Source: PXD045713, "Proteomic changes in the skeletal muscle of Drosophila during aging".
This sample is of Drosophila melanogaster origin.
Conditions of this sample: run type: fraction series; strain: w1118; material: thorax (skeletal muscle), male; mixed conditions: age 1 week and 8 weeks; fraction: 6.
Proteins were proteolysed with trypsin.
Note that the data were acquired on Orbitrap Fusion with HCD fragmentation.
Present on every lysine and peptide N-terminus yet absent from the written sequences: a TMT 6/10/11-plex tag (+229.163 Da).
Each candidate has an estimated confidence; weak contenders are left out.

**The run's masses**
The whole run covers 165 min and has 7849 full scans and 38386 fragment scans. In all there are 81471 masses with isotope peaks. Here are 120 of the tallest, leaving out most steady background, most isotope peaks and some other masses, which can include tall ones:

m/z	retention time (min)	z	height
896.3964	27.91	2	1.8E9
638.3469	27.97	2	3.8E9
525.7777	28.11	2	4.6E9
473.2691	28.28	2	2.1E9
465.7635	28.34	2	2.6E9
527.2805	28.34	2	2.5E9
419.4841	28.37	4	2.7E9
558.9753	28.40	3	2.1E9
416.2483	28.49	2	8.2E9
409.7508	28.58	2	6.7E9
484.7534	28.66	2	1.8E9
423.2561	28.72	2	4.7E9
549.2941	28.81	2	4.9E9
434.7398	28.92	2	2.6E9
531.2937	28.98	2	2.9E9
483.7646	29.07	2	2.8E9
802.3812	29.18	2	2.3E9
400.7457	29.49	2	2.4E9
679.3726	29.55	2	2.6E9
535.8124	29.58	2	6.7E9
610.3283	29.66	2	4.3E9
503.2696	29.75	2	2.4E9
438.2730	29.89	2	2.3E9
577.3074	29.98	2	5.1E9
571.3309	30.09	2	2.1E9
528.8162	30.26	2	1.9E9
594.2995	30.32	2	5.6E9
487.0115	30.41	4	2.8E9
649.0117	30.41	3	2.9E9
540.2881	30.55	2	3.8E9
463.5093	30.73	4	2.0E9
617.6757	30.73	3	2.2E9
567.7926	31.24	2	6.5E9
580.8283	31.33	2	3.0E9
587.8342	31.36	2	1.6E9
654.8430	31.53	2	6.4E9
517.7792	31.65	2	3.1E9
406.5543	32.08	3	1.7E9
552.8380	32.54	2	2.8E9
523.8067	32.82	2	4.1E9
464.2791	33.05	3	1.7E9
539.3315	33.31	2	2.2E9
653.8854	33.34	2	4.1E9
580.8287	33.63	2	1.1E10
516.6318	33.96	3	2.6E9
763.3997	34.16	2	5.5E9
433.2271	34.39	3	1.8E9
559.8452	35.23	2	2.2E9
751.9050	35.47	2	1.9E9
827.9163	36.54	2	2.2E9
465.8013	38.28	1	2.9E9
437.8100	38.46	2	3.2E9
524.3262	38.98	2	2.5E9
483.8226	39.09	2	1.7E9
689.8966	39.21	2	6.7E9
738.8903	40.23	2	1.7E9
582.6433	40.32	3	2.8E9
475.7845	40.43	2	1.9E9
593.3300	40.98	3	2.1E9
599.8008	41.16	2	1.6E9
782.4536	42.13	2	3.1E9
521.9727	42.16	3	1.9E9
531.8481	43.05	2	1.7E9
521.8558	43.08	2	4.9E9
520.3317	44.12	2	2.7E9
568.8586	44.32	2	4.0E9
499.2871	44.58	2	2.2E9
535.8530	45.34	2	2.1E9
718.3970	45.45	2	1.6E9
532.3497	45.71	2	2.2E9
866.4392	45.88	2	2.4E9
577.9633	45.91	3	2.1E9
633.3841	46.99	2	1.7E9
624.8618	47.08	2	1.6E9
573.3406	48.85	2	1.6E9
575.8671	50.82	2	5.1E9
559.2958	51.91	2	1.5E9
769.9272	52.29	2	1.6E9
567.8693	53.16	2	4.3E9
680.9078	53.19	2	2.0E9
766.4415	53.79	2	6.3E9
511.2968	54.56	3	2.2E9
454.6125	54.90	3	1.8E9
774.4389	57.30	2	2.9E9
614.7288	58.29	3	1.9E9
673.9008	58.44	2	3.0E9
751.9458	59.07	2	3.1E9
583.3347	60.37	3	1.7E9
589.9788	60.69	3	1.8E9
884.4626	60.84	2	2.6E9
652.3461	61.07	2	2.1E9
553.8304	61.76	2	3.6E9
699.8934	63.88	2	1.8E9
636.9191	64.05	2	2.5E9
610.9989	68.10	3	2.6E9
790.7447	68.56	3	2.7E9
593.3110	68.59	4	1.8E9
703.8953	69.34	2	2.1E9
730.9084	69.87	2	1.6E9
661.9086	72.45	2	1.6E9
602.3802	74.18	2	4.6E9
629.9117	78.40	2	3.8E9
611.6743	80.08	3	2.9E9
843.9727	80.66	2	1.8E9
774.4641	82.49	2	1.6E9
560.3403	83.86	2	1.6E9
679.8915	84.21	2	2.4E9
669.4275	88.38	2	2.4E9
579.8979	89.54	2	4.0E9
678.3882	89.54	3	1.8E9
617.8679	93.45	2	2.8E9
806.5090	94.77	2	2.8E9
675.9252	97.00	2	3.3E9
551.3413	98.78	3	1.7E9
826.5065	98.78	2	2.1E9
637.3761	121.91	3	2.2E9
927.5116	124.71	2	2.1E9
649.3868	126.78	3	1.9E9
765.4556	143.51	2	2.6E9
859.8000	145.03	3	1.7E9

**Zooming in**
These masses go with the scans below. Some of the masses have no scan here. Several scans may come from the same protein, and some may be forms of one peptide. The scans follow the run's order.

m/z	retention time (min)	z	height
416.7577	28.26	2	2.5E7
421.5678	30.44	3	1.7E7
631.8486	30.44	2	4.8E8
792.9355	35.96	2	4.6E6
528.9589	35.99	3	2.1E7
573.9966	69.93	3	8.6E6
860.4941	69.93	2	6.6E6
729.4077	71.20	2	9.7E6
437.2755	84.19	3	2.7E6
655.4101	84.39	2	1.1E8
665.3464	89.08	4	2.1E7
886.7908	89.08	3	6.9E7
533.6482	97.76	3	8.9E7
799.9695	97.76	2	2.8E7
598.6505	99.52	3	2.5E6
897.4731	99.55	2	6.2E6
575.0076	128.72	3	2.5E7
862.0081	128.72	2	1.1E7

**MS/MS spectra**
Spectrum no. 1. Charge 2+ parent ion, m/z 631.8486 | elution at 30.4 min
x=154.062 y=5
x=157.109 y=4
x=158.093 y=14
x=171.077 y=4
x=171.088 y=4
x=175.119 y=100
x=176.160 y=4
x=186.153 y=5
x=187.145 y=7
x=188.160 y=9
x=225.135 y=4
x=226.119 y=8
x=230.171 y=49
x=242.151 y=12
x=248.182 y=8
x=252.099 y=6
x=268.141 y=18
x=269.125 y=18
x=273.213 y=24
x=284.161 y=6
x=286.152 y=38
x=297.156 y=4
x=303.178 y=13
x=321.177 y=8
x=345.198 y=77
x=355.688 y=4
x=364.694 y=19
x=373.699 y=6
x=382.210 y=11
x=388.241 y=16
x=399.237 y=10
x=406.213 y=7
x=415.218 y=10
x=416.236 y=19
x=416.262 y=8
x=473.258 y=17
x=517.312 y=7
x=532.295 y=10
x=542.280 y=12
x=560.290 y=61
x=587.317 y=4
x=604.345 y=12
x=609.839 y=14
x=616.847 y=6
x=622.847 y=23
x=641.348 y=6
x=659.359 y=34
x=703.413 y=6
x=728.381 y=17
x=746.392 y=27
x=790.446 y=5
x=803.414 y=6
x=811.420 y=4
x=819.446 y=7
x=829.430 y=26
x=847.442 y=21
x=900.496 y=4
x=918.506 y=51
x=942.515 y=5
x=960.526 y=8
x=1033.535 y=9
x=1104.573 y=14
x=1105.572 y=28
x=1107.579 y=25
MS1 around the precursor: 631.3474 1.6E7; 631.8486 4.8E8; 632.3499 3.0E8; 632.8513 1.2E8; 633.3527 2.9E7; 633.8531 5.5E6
Assignment: DAGSVSTLQR
Match confidence: 0.99
Assigned peaks: [(175.119, "y1 +R"), (303.178, "y2 +Q"), (416.262, "y3 +L"), (517.312, "y4 +T"), (604.345, "y5 +S"), (703.413, "y6 +V"), (790.446, "y7 +S"), (918.506, "y9 +AG"), (345.198, "b1 +D"), (416.236, "b2 +A"), (473.258, "b3 +G"), (560.290, "b4 +S"), (659.359, "b5 +V"), (746.392, "b6 +S"), (847.442, "b7 +T"), (960.526, "b8 +L"), (157.109, "y1-18"), (158.093, "y1-17"), (286.152, "y2-17"), (399.237, "y3-17"), (587.317, "y5-17"), (900.496, "y9-18"), (542.280, "b4-18"), (641.348, "b5-18"), (728.381, "b6-18"), (829.430, "b7-18"), (942.515, "b8-18"), (388.241, "a2"), (532.295, "a4"), (819.446, "a7"), (622.847, "prec-18(2+)"), (242.151, "internal LQ"), (230.171, "whole tag")]

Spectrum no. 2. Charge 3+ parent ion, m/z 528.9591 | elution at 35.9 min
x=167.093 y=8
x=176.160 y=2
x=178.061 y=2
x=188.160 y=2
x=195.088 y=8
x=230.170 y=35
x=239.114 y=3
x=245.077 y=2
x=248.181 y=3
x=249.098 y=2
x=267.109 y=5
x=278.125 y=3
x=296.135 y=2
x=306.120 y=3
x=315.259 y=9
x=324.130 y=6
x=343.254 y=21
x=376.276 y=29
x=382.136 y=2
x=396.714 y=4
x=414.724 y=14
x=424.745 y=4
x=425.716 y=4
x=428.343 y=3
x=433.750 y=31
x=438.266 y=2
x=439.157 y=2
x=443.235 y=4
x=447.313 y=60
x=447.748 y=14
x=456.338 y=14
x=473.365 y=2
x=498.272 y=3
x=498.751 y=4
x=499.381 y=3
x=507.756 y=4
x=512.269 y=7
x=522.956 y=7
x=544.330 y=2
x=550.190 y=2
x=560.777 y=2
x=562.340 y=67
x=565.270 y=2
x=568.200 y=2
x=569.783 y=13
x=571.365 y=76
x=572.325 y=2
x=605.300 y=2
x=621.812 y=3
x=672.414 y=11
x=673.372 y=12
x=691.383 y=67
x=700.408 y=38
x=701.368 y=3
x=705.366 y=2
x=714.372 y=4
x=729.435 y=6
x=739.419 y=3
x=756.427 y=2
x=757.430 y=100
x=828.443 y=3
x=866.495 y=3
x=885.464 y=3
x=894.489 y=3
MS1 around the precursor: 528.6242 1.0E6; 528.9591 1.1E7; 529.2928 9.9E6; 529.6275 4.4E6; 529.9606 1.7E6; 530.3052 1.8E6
Assignment: LIDEGHEDAK
Match confidence: 0.99
Assigned peaks: [(376.276, "y1 +K"), (447.313, "y2 +A"), (562.340, "y3 +D"), (691.383, "y4 +E"), (828.443, "y5 +H"), (414.724, "y5(2+)"), (885.464, "y6 +G"), (443.235, "y6(2+)"), (507.756, "y7(2+) +E"), (565.270, "y8(2+) +D"), (621.812, "y9(2+) +I"), (343.254, "b1 +L"), (456.338, "b2 +I"), (571.365, "b3 +D"), (700.408, "b4 +E"), (757.430, "b5 +G"), (894.489, "b6 +H"), (447.748, "b6(2+)"), (512.269, "b7(2+) +E"), (569.783, "b8(2+) +D"), (605.300, "b9(2+) +A"), (544.330, "y3-18"), (673.372, "y4-18"), (498.751, "y7-18(2+)"), (739.419, "b5-18"), (560.777, "b8-18(2+)"), (315.259, "a1"), (428.343, "a2"), (672.414, "a4"), (729.435, "a5"), (866.495, "a6"), (522.956, "prec-18(3+)"), (167.093, "internal GH-28"), (195.088, "internal GH"), (239.114, "internal HE-28"), (245.077, "internal DE"), (249.098, "internal HE-18"), (267.109, "internal HE"), (306.120, "internal EGH-18"), (324.130, "internal EGH"), (382.136, "internal HED"), (439.157, "internal DEGH"), (230.170, "whole tag")]

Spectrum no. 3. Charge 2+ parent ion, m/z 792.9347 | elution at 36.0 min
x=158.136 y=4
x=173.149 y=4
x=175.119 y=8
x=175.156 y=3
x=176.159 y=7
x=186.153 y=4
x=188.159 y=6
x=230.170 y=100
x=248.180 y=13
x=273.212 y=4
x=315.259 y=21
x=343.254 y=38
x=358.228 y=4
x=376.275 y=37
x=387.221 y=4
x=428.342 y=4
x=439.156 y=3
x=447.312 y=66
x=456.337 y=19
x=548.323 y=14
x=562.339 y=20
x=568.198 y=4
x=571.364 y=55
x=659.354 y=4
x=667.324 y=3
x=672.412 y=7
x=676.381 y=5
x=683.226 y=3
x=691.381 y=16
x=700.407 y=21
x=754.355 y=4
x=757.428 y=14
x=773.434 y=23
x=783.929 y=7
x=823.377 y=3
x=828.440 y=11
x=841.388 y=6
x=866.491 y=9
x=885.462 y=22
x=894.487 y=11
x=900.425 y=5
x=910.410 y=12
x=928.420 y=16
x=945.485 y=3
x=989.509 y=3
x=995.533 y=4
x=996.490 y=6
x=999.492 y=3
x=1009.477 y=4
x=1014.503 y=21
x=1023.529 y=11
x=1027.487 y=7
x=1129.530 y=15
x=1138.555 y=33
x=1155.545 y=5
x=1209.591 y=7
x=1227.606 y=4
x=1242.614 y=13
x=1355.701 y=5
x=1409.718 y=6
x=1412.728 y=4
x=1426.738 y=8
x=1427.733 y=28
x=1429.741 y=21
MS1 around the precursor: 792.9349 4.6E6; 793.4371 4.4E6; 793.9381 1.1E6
Same neutral mass as scan 2, in a different charge state and at about the same time. Recurring here: that scan's b5, b6, y1, y2, y3, y4, y5 and y6.
Assignment: LIDEGHEDAK
Match confidence: 0.99
Assigned peaks: [(376.275, "y1 +K"), (447.312, "y2 +A"), (562.339, "y3 +D"), (691.381, "y4 +E"), (828.440, "y5 +H"), (885.462, "y6 +G"), (1014.503, "y7 +E"), (1129.530, "y8 +D"), (1242.614, "y9 +I"), (343.254, "b1 +L"), (456.337, "b2 +I"), (571.364, "b3 +D"), (700.407, "b4 +E"), (757.428, "b5 +G"), (894.487, "b6 +H"), (1023.529, "b7 +E"), (1138.555, "b8 +D"), (1209.591, "b9 +A"), (996.490, "y7-18"), (315.259, "a1"), (428.342, "a2"), (672.412, "a4"), (866.491, "a6"), (995.533, "a7"), (783.929, "prec-18(2+)"), (439.156, "internal DEGH"), (230.170, "whole tag")]

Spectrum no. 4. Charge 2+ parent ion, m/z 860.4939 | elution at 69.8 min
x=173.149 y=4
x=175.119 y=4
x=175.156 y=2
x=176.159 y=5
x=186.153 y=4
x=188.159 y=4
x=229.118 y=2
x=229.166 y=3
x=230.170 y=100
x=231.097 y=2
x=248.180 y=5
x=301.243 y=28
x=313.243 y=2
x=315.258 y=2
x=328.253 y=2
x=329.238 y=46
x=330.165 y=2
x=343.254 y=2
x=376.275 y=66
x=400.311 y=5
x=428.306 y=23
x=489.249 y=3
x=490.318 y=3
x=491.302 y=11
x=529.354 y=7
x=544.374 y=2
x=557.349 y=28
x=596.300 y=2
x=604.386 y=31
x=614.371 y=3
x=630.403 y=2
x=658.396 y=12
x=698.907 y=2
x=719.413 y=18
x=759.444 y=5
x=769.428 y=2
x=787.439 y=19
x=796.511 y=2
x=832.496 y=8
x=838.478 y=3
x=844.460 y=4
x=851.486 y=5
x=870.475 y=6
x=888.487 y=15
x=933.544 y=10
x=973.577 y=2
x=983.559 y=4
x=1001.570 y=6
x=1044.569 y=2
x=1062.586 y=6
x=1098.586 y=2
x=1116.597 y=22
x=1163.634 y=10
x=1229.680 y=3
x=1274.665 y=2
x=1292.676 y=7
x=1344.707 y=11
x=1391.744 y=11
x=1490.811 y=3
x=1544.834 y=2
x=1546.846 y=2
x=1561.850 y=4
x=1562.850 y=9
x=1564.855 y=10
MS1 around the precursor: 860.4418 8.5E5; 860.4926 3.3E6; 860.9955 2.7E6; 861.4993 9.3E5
Assignment: VVETETIDLDK
Match confidence: 0.99
Assigned peaks: [(376.275, "y1 +K"), (491.302, "y2 +D"), (604.386, "y3 +L"), (719.413, "y4 +D"), (832.496, "y5 +I"), (933.544, "y6 +T"), (1062.586, "y7 +E"), (1163.634, "y8 +T"), (1292.676, "y9 +E"), (1391.744, "y10 +V"), (329.238, "b1 +V"), (428.306, "b2 +V"), (557.349, "b3 +E"), (658.396, "b4 +T"), (787.439, "b5 +E"), (888.487, "b6 +T"), (1001.570, "b7 +I"), (1116.597, "b8 +D"), (1229.680, "b9 +L"), (1344.707, "b10 +D"), (1044.569, "y7-18"), (1274.665, "y9-18"), (769.428, "b5-18"), (870.475, "b6-18"), (983.559, "b7-18"), (1098.586, "b8-18"), (301.243, "a1"), (400.311, "a2"), (529.354, "a3"), (630.403, "a4"), (759.444, "a5"), (973.577, "a7"), (851.486, "prec-18(2+)"), (229.118, "internal VE"), (231.097, "internal ET"), (330.165, "internal VET"), (230.170, "whole tag")]

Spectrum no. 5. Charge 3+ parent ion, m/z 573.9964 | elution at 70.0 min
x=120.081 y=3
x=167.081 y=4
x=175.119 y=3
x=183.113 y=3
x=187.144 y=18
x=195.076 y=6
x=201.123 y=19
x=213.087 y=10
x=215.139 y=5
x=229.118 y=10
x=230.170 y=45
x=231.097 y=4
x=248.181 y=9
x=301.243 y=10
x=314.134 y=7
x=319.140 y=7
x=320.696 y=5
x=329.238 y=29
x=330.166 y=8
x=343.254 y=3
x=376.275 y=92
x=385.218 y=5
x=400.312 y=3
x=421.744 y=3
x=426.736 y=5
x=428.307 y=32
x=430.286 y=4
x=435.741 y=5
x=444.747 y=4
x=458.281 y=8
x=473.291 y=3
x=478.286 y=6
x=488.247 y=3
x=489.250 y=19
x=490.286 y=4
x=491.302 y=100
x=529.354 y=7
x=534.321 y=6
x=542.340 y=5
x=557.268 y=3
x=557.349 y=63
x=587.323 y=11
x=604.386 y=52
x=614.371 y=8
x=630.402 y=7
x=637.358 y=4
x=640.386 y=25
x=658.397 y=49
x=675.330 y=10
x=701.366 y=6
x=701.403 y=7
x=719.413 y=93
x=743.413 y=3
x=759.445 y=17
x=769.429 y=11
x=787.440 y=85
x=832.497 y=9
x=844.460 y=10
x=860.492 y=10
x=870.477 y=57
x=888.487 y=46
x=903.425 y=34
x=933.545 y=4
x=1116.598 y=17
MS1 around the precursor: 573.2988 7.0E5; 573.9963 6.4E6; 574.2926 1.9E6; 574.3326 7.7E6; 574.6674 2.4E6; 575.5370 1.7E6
The same neutral mass as scan 4, at another charge and at about the same time. Shared peaks include that scan's b6, b8, y1, y2, y3, y4, y5 and y6.
Assignment: VVETETIDLDK
Match confidence: 0.99
Assigned peaks: [(376.275, "y1 +K"), (491.302, "y2 +D"), (604.386, "y3 +L"), (719.413, "y4 +D"), (832.497, "y5 +I"), (933.545, "y6 +T"), (329.238, "b1 +V"), (428.307, "b2 +V"), (557.349, "b3 +E"), (658.397, "b4 +T"), (787.440, "b5 +E"), (888.487, "b6 +T"), (1116.598, "b8 +ID"), (473.291, "y2-18"), (701.403, "y4-18"), (640.386, "b4-18"), (769.429, "b5-18"), (870.477, "b6-18"), (301.243, "a1"), (400.312, "a2"), (529.354, "a3"), (630.402, "a4"), (759.445, "a5"), (860.492, "prec(2+)"), (187.144, "internal TI-28"), (201.123, "internal VE-28"), (213.087, "internal ET-18"), (215.139, "internal TI"), (229.118, "internal VE"), (231.097, "internal ET"), (330.166, "internal VET"), (230.170, "whole tag")]

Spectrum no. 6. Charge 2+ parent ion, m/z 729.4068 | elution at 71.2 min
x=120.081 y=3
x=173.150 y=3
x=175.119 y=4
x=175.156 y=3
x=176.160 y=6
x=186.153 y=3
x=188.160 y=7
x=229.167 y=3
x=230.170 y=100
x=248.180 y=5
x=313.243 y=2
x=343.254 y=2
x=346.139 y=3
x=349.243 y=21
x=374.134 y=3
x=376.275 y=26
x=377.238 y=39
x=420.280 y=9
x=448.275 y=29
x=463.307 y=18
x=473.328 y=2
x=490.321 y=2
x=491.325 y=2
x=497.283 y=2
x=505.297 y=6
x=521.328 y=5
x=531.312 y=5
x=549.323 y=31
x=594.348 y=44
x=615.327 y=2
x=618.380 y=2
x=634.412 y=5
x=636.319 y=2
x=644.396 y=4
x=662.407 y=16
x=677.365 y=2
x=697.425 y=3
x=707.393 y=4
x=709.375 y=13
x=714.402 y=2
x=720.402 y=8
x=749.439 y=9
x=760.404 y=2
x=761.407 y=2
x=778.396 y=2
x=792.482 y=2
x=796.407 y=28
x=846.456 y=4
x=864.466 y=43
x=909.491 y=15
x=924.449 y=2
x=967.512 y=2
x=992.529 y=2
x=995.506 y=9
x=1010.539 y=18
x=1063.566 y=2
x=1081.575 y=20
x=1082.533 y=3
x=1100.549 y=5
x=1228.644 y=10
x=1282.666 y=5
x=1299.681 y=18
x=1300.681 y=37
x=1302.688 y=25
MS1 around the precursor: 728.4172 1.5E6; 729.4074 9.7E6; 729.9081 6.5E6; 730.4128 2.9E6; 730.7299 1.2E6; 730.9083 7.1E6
Assignment: FATLSDMSK
Match confidence: 0.99
Assigned peaks: [(376.275, "y1 +K"), (463.307, "y2 +S"), (594.348, "y3 +M"), (709.375, "y4 +D"), (796.407, "y5 +S"), (909.491, "y6 +L"), (1010.539, "y7 +T"), (1081.575, "y8 +A"), (377.238, "b1 +F"), (448.275, "b2 +A"), (549.323, "b3 +T"), (662.407, "b4 +L"), (749.439, "b5 +S"), (864.466, "b6 +D"), (995.506, "b7 +M"), (1082.533, "b8 +S"), (778.396, "y5-18"), (992.529, "y7-18"), (1063.566, "y8-18"), (531.312, "b3-18"), (644.396, "b4-18"), (846.456, "b6-18"), (349.243, "a1"), (420.280, "a2"), (521.328, "a3"), (634.412, "a4"), (967.512, "a7"), (720.402, "prec-18(2+)"), (120.081, "imm F"), (230.170, "whole tag")]

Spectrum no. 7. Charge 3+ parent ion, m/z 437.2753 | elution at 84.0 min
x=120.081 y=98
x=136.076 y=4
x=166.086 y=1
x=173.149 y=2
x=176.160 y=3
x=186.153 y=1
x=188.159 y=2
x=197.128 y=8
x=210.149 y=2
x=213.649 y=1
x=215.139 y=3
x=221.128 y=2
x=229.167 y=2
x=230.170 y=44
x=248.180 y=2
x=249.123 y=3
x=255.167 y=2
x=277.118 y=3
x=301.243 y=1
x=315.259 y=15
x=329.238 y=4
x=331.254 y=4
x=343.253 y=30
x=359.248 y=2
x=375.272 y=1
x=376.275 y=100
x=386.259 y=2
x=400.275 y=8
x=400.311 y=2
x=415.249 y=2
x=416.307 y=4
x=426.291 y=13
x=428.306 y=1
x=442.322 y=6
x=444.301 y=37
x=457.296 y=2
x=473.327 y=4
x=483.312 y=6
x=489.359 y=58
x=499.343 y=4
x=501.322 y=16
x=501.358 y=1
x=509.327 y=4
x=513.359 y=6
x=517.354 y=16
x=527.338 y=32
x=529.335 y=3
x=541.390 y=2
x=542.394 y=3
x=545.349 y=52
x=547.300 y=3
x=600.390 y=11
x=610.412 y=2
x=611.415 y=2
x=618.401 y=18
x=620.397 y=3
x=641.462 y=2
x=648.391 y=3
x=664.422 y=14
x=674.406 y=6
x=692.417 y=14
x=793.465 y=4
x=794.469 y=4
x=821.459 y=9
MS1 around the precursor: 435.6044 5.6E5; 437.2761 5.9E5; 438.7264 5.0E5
Assignment: LTTFELK
Match confidence: 0.99
Assigned peaks: [(376.275, "y1 +K"), (489.359, "y2 +L"), (618.401, "y3 +E"), (343.253, "b1 +L"), (444.301, "b2 +T"), (545.349, "b3 +T"), (692.417, "b4 +F"), (821.459, "b5 +E"), (359.248, "y1-17"), (600.390, "y3-18"), (426.291, "b2-18"), (527.338, "b3-18"), (674.406, "b4-18"), (315.259, "a1"), (416.307, "a2"), (517.354, "a3"), (664.422, "a4"), (793.465, "a5"), (221.128, "internal TF-28"), (249.123, "internal TF"), (277.118, "internal FE"), (120.081, "imm F"), (230.170, "whole tag")]

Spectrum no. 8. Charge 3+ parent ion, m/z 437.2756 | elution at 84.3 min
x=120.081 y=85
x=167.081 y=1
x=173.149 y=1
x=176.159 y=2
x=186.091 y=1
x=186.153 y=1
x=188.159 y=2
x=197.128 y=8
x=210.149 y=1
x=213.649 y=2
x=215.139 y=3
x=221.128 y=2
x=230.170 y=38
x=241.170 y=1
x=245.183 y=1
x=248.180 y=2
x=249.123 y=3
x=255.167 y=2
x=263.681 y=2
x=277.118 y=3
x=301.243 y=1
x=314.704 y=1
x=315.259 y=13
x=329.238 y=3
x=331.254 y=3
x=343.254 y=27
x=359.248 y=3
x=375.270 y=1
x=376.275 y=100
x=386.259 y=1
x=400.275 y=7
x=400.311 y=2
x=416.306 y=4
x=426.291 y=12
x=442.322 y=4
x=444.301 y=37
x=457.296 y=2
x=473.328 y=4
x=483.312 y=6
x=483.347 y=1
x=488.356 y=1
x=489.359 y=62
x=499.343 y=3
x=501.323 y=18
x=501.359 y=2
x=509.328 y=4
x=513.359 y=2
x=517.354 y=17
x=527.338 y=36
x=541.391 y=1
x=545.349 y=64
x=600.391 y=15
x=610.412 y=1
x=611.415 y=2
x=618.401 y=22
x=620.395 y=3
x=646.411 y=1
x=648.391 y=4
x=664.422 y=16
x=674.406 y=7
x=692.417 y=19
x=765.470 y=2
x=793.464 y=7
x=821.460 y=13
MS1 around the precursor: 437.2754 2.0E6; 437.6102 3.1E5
The same precursor as scan 7 and at about the same time. Shared peaks include scan 7's b1, b2, b3, b4, b5, y1, y2 and y3.
Assignment: LTTFELK
Match confidence: 0.99
Assigned peaks: [(376.275, "y1 +K"), (489.359, "y2 +L"), (245.183, "y2(2+)"), (618.401, "y3 +E"), (765.470, "y4 +F"), (343.254, "b1 +L"), (444.301, "b2 +T"), (545.349, "b3 +T"), (692.417, "b4 +F"), (821.460, "b5 +E"), (359.248, "y1-17"), (600.391, "y3-18"), (426.291, "b2-18"), (527.338, "b3-18"), (674.406, "b4-18"), (315.259, "a1"), (416.306, "a2"), (517.354, "a3"), (664.422, "a4"), (793.464, "a5"), (221.128, "internal TF-28"), (249.123, "internal TF"), (277.118, "internal FE"), (120.081, "imm F"), (230.170, "whole tag")]

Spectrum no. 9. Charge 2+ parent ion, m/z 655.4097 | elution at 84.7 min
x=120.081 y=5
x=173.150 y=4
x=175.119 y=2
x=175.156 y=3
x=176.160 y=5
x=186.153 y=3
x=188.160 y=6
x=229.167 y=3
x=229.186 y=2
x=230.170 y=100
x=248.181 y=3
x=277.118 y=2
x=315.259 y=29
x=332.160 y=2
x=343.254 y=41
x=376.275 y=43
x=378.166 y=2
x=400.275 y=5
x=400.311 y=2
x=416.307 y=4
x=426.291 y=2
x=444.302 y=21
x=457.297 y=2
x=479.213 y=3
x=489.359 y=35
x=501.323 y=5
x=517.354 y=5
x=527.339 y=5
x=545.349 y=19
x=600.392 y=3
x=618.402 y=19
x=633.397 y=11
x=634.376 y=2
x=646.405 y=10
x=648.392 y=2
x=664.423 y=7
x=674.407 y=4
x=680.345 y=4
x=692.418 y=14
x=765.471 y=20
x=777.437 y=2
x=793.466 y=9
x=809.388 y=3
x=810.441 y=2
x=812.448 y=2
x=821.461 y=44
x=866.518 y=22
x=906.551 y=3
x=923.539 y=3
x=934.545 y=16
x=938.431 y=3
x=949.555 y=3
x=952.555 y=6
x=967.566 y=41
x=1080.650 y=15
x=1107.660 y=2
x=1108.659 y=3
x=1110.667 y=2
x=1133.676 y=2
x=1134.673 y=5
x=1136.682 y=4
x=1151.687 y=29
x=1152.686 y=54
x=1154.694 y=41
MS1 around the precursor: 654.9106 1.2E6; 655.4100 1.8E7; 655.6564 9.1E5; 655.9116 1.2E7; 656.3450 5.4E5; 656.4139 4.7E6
The same neutral mass as scan 8, at another charge and at about the same time. Recurring here: that scan's b2, b3, b4, b5, y1, y2, y3 and y4.
Assignment: LTTFELK
Match confidence: 0.99
Assigned peaks: [(376.275, "y1 +K"), (489.359, "y2 +L"), (618.402, "y3 +E"), (765.471, "y4 +F"), (866.518, "y5 +T"), (967.566, "y6 +T"), (343.254, "b1 +L"), (444.302, "b2 +T"), (545.349, "b3 +T"), (692.418, "b4 +F"), (821.461, "b5 +E"), (934.545, "b6 +L"), (600.392, "y3-18"), (949.555, "y6-18"), (426.291, "b2-18"), (527.339, "b3-18"), (674.407, "b4-18"), (315.259, "a1"), (416.307, "a2"), (517.354, "a3"), (664.423, "a4"), (793.466, "a5"), (906.551, "a6"), (646.405, "prec-18(2+)"), (277.118, "internal FE"), (378.166, "internal TFE"), (479.213, "internal TTFE"), (120.081, "imm F"), (230.170, "whole tag")]

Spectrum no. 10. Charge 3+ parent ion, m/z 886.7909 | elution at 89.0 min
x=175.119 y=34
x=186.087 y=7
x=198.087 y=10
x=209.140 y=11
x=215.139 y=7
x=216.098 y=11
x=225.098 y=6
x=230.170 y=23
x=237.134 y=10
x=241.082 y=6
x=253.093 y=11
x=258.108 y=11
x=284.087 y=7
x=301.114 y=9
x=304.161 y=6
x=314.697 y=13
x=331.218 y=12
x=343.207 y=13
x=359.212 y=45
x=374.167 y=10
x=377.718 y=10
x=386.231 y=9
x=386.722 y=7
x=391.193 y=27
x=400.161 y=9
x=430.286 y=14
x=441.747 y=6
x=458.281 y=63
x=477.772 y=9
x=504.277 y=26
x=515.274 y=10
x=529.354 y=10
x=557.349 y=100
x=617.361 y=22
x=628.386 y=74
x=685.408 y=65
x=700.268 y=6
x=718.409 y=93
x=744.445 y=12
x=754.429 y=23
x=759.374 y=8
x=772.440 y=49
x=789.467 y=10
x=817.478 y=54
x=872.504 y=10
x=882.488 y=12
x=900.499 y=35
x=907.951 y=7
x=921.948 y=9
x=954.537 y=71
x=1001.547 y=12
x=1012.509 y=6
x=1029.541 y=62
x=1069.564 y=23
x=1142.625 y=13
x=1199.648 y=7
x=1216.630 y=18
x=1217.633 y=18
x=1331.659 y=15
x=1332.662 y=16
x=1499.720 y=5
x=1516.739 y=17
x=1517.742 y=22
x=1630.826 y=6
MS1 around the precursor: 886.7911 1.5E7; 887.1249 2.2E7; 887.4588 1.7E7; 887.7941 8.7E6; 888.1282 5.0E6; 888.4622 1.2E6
Assignment: EVVAGSQELGQDFDHVTLLSER
Match confidence: 0.99
Assigned peaks: [(175.119, "y1 +R"), (304.161, "y2 +E"), (391.193, "y3 +S"), (504.277, "y4 +L"), (617.361, "y5 +L"), (718.409, "y6 +T"), (817.478, "y7 +V"), (954.537, "y8 +H"), (477.772, "y8(2+)"), (1069.564, "y9 +D"), (1216.630, "y10 +F"), (1331.659, "y11 +D"), (1516.739, "y13 +GQ"), (359.212, "b1 +E"), (458.281, "b2 +V"), (557.349, "b3 +V"), (628.386, "b4 +A"), (685.408, "b5 +G"), (772.440, "b6 +S"), (900.499, "b7 +Q"), (1029.541, "b8 +E"), (1142.625, "b9 +L"), (1199.648, "b10 +G"), (374.167, "y3-17"), (1499.720, "y13-17"), (754.429, "b6-18"), (882.488, "b7-18"), (1012.509, "b8-17"), (331.218, "a1"), (430.286, "a2"), (529.354, "a3"), (744.445, "a6"), (872.504, "a7"), (1001.547, "a8"), (186.087, "internal GQ"), (198.087, "internal SQ-18"), (209.140, "internal HV-28"), (215.139, "internal TL"), (216.098, "internal SQ"), (225.098, "internal DH-28"), (237.134, "internal HV"), (253.093, "internal DH"), (258.108, "internal QE"), (301.114, "internal GQD"), (400.161, "internal FDH"), (230.170, "whole tag"), (1217.633, "y10 13C"), (1332.662, "y11 13C"), (1517.742, "y13 13C")]

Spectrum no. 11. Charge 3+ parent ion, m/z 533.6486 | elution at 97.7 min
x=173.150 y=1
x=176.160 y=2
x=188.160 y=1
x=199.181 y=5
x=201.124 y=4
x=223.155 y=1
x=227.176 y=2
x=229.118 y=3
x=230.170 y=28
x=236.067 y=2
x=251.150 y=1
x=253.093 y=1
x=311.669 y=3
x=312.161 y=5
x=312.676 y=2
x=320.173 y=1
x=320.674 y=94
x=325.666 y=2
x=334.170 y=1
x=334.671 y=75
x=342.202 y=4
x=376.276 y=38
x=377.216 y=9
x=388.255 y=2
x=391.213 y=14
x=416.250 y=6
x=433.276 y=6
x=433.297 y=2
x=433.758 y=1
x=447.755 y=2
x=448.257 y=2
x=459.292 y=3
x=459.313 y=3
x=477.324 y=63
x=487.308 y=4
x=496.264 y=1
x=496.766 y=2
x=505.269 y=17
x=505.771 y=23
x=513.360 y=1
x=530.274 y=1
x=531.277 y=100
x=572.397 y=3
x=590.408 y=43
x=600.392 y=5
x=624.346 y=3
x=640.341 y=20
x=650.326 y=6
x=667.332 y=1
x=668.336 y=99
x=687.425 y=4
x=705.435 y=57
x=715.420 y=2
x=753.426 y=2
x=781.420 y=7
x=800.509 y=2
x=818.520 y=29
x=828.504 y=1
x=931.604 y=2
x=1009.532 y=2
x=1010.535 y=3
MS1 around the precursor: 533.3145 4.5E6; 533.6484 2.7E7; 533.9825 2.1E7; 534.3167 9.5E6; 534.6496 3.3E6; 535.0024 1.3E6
Assignment: WDHLLDLTK
Match confidence: 0.99
Assigned peaks: [(376.276, "y1 +K"), (477.324, "y2 +T"), (590.408, "y3 +L"), (705.435, "y4 +D"), (818.520, "y5 +L"), (931.604, "y6 +L"), (416.250, "b1 +W"), (531.277, "b2 +D"), (668.336, "b3 +H"), (334.671, "b3(2+)"), (781.420, "b4 +L"), (391.213, "b4(2+)"), (447.755, "b5(2+) +L"), (1009.532, "b6 +D"), (505.269, "b6(2+)"), (459.313, "y2-18"), (572.397, "y3-18"), (687.425, "y4-18"), (800.509, "y5-18"), (650.326, "b3-18"), (325.666, "b3-18(2+)"), (496.264, "b6-18(2+)"), (388.255, "a1"), (640.341, "a3"), (753.426, "a4"), (199.181, "internal LL-28"), (201.124, "internal LD-28"), (223.155, "internal HL-28"), (227.176, "internal LL"), (229.118, "internal LD"), (251.150, "internal HL"), (253.093, "internal DH"), (342.202, "internal LLD"), (230.170, "whole tag"), (448.257, "b5(2+) 13C")]

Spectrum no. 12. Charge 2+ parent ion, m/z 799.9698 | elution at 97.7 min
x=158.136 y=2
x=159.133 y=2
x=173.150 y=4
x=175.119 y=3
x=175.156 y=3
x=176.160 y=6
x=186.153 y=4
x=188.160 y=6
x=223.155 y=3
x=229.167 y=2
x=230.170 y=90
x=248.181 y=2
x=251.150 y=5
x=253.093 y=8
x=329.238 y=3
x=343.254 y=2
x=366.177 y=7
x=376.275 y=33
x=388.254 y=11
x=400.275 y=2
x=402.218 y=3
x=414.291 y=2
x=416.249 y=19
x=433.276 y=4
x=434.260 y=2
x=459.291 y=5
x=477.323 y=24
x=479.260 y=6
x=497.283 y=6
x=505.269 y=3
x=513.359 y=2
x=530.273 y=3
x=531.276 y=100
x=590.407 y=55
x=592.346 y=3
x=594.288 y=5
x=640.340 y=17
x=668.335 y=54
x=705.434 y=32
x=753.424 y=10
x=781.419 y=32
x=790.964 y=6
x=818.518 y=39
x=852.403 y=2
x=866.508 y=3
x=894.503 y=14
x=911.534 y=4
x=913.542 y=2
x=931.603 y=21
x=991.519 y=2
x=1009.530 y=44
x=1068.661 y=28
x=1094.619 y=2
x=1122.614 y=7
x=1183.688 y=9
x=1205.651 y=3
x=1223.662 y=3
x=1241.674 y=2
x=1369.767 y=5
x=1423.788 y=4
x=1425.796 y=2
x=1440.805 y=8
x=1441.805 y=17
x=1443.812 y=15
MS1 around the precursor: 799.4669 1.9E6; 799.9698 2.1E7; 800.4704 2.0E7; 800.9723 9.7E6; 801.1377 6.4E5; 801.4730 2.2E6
Same neutral mass as scan 11, at another charge and at about the same time. The peaks in common include scan 11's b6, b6(2+), y1, y2, y3, y4, y5 and y6.
Assignment: WDHLLDLTK
Match confidence: 0.99
Assigned peaks: [(376.275, "y1 +K"), (477.323, "y2 +T"), (590.407, "y3 +L"), (705.434, "y4 +D"), (818.518, "y5 +L"), (931.603, "y6 +L"), (1068.661, "y7 +H"), (1183.688, "y8 +D"), (592.346, "y8(2+)"), (416.249, "b1 +W"), (531.276, "b2 +D"), (668.335, "b3 +H"), (781.419, "b4 +L"), (894.503, "b5 +L"), (1009.530, "b6 +D"), (505.269, "b6(2+)"), (1122.614, "b7 +L"), (1223.662, "b8 +T"), (991.519, "b6-18"), (1205.651, "b8-18"), (388.254, "a1"), (640.340, "a3"), (753.424, "a4"), (866.508, "a5"), (1094.619, "a7"), (790.964, "prec-18(2+)"), (223.155, "internal HL-28"), (251.150, "internal HL"), (253.093, "internal DH"), (366.177, "internal DHL"), (479.260, "internal DHLL"), (230.170, "whole tag")]

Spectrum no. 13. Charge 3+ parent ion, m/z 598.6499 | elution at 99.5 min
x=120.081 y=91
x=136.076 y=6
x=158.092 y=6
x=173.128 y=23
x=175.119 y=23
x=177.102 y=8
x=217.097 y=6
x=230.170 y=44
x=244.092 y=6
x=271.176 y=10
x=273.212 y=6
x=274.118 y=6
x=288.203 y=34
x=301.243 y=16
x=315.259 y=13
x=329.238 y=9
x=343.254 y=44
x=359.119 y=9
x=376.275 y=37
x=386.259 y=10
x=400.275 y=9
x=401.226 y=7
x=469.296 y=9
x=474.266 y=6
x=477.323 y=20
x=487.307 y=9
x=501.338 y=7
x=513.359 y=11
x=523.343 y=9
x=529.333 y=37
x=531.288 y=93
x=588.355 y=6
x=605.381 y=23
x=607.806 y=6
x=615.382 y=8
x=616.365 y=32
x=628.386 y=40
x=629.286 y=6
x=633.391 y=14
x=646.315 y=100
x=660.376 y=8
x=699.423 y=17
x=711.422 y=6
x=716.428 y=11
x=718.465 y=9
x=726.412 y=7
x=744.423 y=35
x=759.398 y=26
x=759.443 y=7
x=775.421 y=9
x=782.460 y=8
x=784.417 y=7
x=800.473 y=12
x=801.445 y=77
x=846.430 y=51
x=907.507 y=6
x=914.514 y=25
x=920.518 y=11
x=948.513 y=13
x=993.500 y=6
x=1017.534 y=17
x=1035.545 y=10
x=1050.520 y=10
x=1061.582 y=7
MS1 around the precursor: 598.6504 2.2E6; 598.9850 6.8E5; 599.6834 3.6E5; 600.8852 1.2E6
Assignment: LWSQGFSIDGGELR
Match confidence: 0.99
Assigned peaks: [(175.119, "y1 +R"), (288.203, "y2 +L"), (474.266, "y4 +GE"), (531.288, "y5 +G"), (646.315, "y6 +D"), (759.398, "y7 +I"), (846.430, "y8 +S"), (993.500, "y9 +F"), (1050.520, "y10 +G"), (343.254, "b1 +L"), (529.333, "b2 +W"), (616.365, "b3 +S"), (744.423, "b4 +Q"), (801.445, "b5 +G"), (948.513, "b6 +F"), (1035.545, "b7 +S"), (158.092, "y1-17"), (271.176, "y2-17"), (629.286, "y6-17"), (726.412, "b4-18"), (784.417, "b5-17"), (1017.534, "b7-18"), (315.259, "a1"), (501.338, "a2"), (716.428, "a4"), (920.518, "a6"), (244.092, "internal GGE"), (274.118, "internal WS"), (359.119, "internal DGGE"), (120.081, "imm F"), (230.170, "whole tag")]

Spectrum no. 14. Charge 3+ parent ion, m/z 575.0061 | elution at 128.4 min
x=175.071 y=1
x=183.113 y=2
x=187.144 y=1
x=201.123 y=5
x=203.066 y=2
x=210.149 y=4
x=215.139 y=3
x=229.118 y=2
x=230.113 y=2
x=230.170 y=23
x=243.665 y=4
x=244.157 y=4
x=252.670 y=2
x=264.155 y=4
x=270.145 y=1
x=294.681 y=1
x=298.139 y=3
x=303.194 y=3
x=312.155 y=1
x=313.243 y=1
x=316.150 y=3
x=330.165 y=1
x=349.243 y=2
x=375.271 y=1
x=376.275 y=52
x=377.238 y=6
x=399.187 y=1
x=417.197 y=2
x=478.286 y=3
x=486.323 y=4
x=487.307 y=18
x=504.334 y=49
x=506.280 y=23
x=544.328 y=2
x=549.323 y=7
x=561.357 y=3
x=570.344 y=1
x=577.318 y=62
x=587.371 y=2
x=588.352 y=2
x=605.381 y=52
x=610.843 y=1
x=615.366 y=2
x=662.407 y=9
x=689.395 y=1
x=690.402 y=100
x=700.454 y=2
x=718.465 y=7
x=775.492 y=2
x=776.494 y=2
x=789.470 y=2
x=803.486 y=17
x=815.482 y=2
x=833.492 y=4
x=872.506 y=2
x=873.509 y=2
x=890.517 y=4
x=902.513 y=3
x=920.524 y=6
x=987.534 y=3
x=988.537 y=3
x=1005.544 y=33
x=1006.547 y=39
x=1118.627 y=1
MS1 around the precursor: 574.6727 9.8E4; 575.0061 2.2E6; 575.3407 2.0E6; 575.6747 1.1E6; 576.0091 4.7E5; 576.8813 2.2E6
Assignment: FEALISDLTQK
Match confidence: 0.99
Assigned peaks: [(376.275, "y1 +K"), (504.334, "y2 +Q"), (252.670, "y2(2+)"), (605.381, "y3 +T"), (303.194, "y3(2+)"), (718.465, "y4 +L"), (833.492, "y5 +D"), (920.524, "y6 +S"), (377.238, "b1 +F"), (506.280, "b2 +E"), (577.318, "b3 +A"), (690.402, "b4 +L"), (803.486, "b5 +I"), (890.517, "b6 +S"), (1005.544, "b7 +D"), (1118.627, "b8 +L"), (486.323, "y2-18"), (487.307, "y2-17"), (244.157, "y2-17(2+)"), (587.371, "y3-18"), (588.352, "y3-17"), (294.681, "y3-17(2+)"), (700.454, "y4-18"), (815.482, "y5-18"), (902.513, "y6-18"), (872.506, "b6-18"), (987.534, "b7-18"), (349.243, "a1"), (478.286, "a2"), (549.323, "a3"), (662.407, "a4"), (775.492, "a5"), (175.071, "internal SD-28"), (183.113, "internal IS-18"), (187.144, "internal LT-28"), (201.123, "internal IS"), (203.066, "internal SD"), (215.139, "internal LT"), (229.118, "internal DL"), (230.113, "internal TQ"), (298.139, "internal ISD-18"), (312.155, "internal DLT-18"), (316.150, "internal ISD"), (330.165, "internal DLT"), (417.197, "internal SDLT"), (230.170, "whole tag"), (776.494, "a5 13C"), (1006.547, "b7 13C")]

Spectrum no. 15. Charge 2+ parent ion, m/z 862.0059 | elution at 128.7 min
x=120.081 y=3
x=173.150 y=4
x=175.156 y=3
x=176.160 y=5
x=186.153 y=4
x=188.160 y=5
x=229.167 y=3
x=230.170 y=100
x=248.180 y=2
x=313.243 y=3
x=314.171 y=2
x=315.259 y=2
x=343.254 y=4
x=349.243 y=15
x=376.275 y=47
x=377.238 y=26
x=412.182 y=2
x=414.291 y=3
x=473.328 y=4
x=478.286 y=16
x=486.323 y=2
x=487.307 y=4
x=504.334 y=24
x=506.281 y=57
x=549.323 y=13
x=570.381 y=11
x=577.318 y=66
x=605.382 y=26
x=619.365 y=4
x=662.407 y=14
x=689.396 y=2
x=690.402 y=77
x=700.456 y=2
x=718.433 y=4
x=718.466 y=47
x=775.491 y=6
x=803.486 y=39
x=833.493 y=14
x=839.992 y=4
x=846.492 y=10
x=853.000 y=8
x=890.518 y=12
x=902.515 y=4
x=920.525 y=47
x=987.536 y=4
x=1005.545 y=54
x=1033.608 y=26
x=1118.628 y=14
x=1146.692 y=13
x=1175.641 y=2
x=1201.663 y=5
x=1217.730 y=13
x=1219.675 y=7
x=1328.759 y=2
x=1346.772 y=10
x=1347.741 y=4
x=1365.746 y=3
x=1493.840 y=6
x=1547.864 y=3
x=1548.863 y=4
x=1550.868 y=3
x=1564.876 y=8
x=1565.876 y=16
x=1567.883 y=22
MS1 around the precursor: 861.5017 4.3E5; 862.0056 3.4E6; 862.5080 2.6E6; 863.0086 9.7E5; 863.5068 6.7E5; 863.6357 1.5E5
Same neutral mass as scan 14, at another charge and at about the same time. Shared peaks include that scan's b7, b8, y1, y2, y3, y4, y5 and y6.
Assignment: FEALISDLTQK
Match confidence: 0.99
Assigned peaks: [(376.275, "y1 +K"), (504.334, "y2 +Q"), (605.382, "y3 +T"), (718.466, "y4 +L"), (833.493, "y5 +D"), (920.525, "y6 +S"), (1033.608, "y7 +I"), (1146.692, "y8 +L"), (1217.730, "y9 +A"), (1346.772, "y10 +E"), (377.238, "b1 +F"), (506.281, "b2 +E"), (577.318, "b3 +A"), (690.402, "b4 +L"), (803.486, "b5 +I"), (890.518, "b6 +S"), (1005.545, "b7 +D"), (1118.628, "b8 +L"), (1219.675, "b9 +T"), (1347.741, "b10 +Q"), (486.323, "y2-18"), (487.307, "y2-17"), (700.456, "y4-18"), (902.515, "y6-18"), (1328.759, "y10-18"), (987.536, "b7-18"), (1201.663, "b9-18"), (349.243, "a1"), (478.286, "a2"), (549.323, "a3"), (662.407, "a4"), (775.491, "a5"), (853.000, "prec-18(2+)"), (314.171, "internal EAL"), (120.081, "imm F"), (230.170, "whole tag")]

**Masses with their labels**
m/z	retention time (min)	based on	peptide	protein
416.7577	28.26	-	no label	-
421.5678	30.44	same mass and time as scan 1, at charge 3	DAGSVSTLQR	beta-Spec
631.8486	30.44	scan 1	DAGSVSTLQR	beta-Spec
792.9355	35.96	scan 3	LIDEGHEDAK	beta-Spec
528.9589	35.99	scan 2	LIDEGHEDAK	beta-Spec
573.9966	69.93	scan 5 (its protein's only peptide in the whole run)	VVETETIDLDK	Ars2 (rests on one peptide)
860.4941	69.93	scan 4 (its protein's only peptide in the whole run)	VVETETIDLDK	Ars2 (rests on one peptide)
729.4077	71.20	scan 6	FATLSDMSK	p47
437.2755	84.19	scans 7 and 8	LTTFELK	beta-Spec
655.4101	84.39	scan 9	LTTFELK	beta-Spec
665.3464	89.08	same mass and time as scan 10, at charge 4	EVVAGSQELGQDFDHVTLLSER	beta-Spec
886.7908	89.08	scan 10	EVVAGSQELGQDFDHVTLLSER	beta-Spec
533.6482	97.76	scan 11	WDHLLDLTK	beta-Spec
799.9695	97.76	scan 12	WDHLLDLTK	beta-Spec
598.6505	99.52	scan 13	LWSQGFSIDGGELR	p47
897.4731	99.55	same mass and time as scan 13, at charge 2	LWSQGFSIDGGELR	p47
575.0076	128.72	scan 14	FEALISDLTQK	beta-Spec
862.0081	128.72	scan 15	FEALISDLTQK	beta-Spec

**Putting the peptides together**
- Scans 1, 2, 3, 7, 8, 9, 10, 11, 12, 14 and 15: 6 peptides of Spectrin beta chain (beta-Spec, Q00963). These scans cover residues 723-731, 1553-1562, 1564-1574, 1719-1740, 1836-1845 and 2080-2086 of its 2291 residues.
- Scans 6 and 13: 2 peptides of GH01724p (p47, Q7K3Z3). These scans cover residues 107-115 and 219-232 of its 407 residues.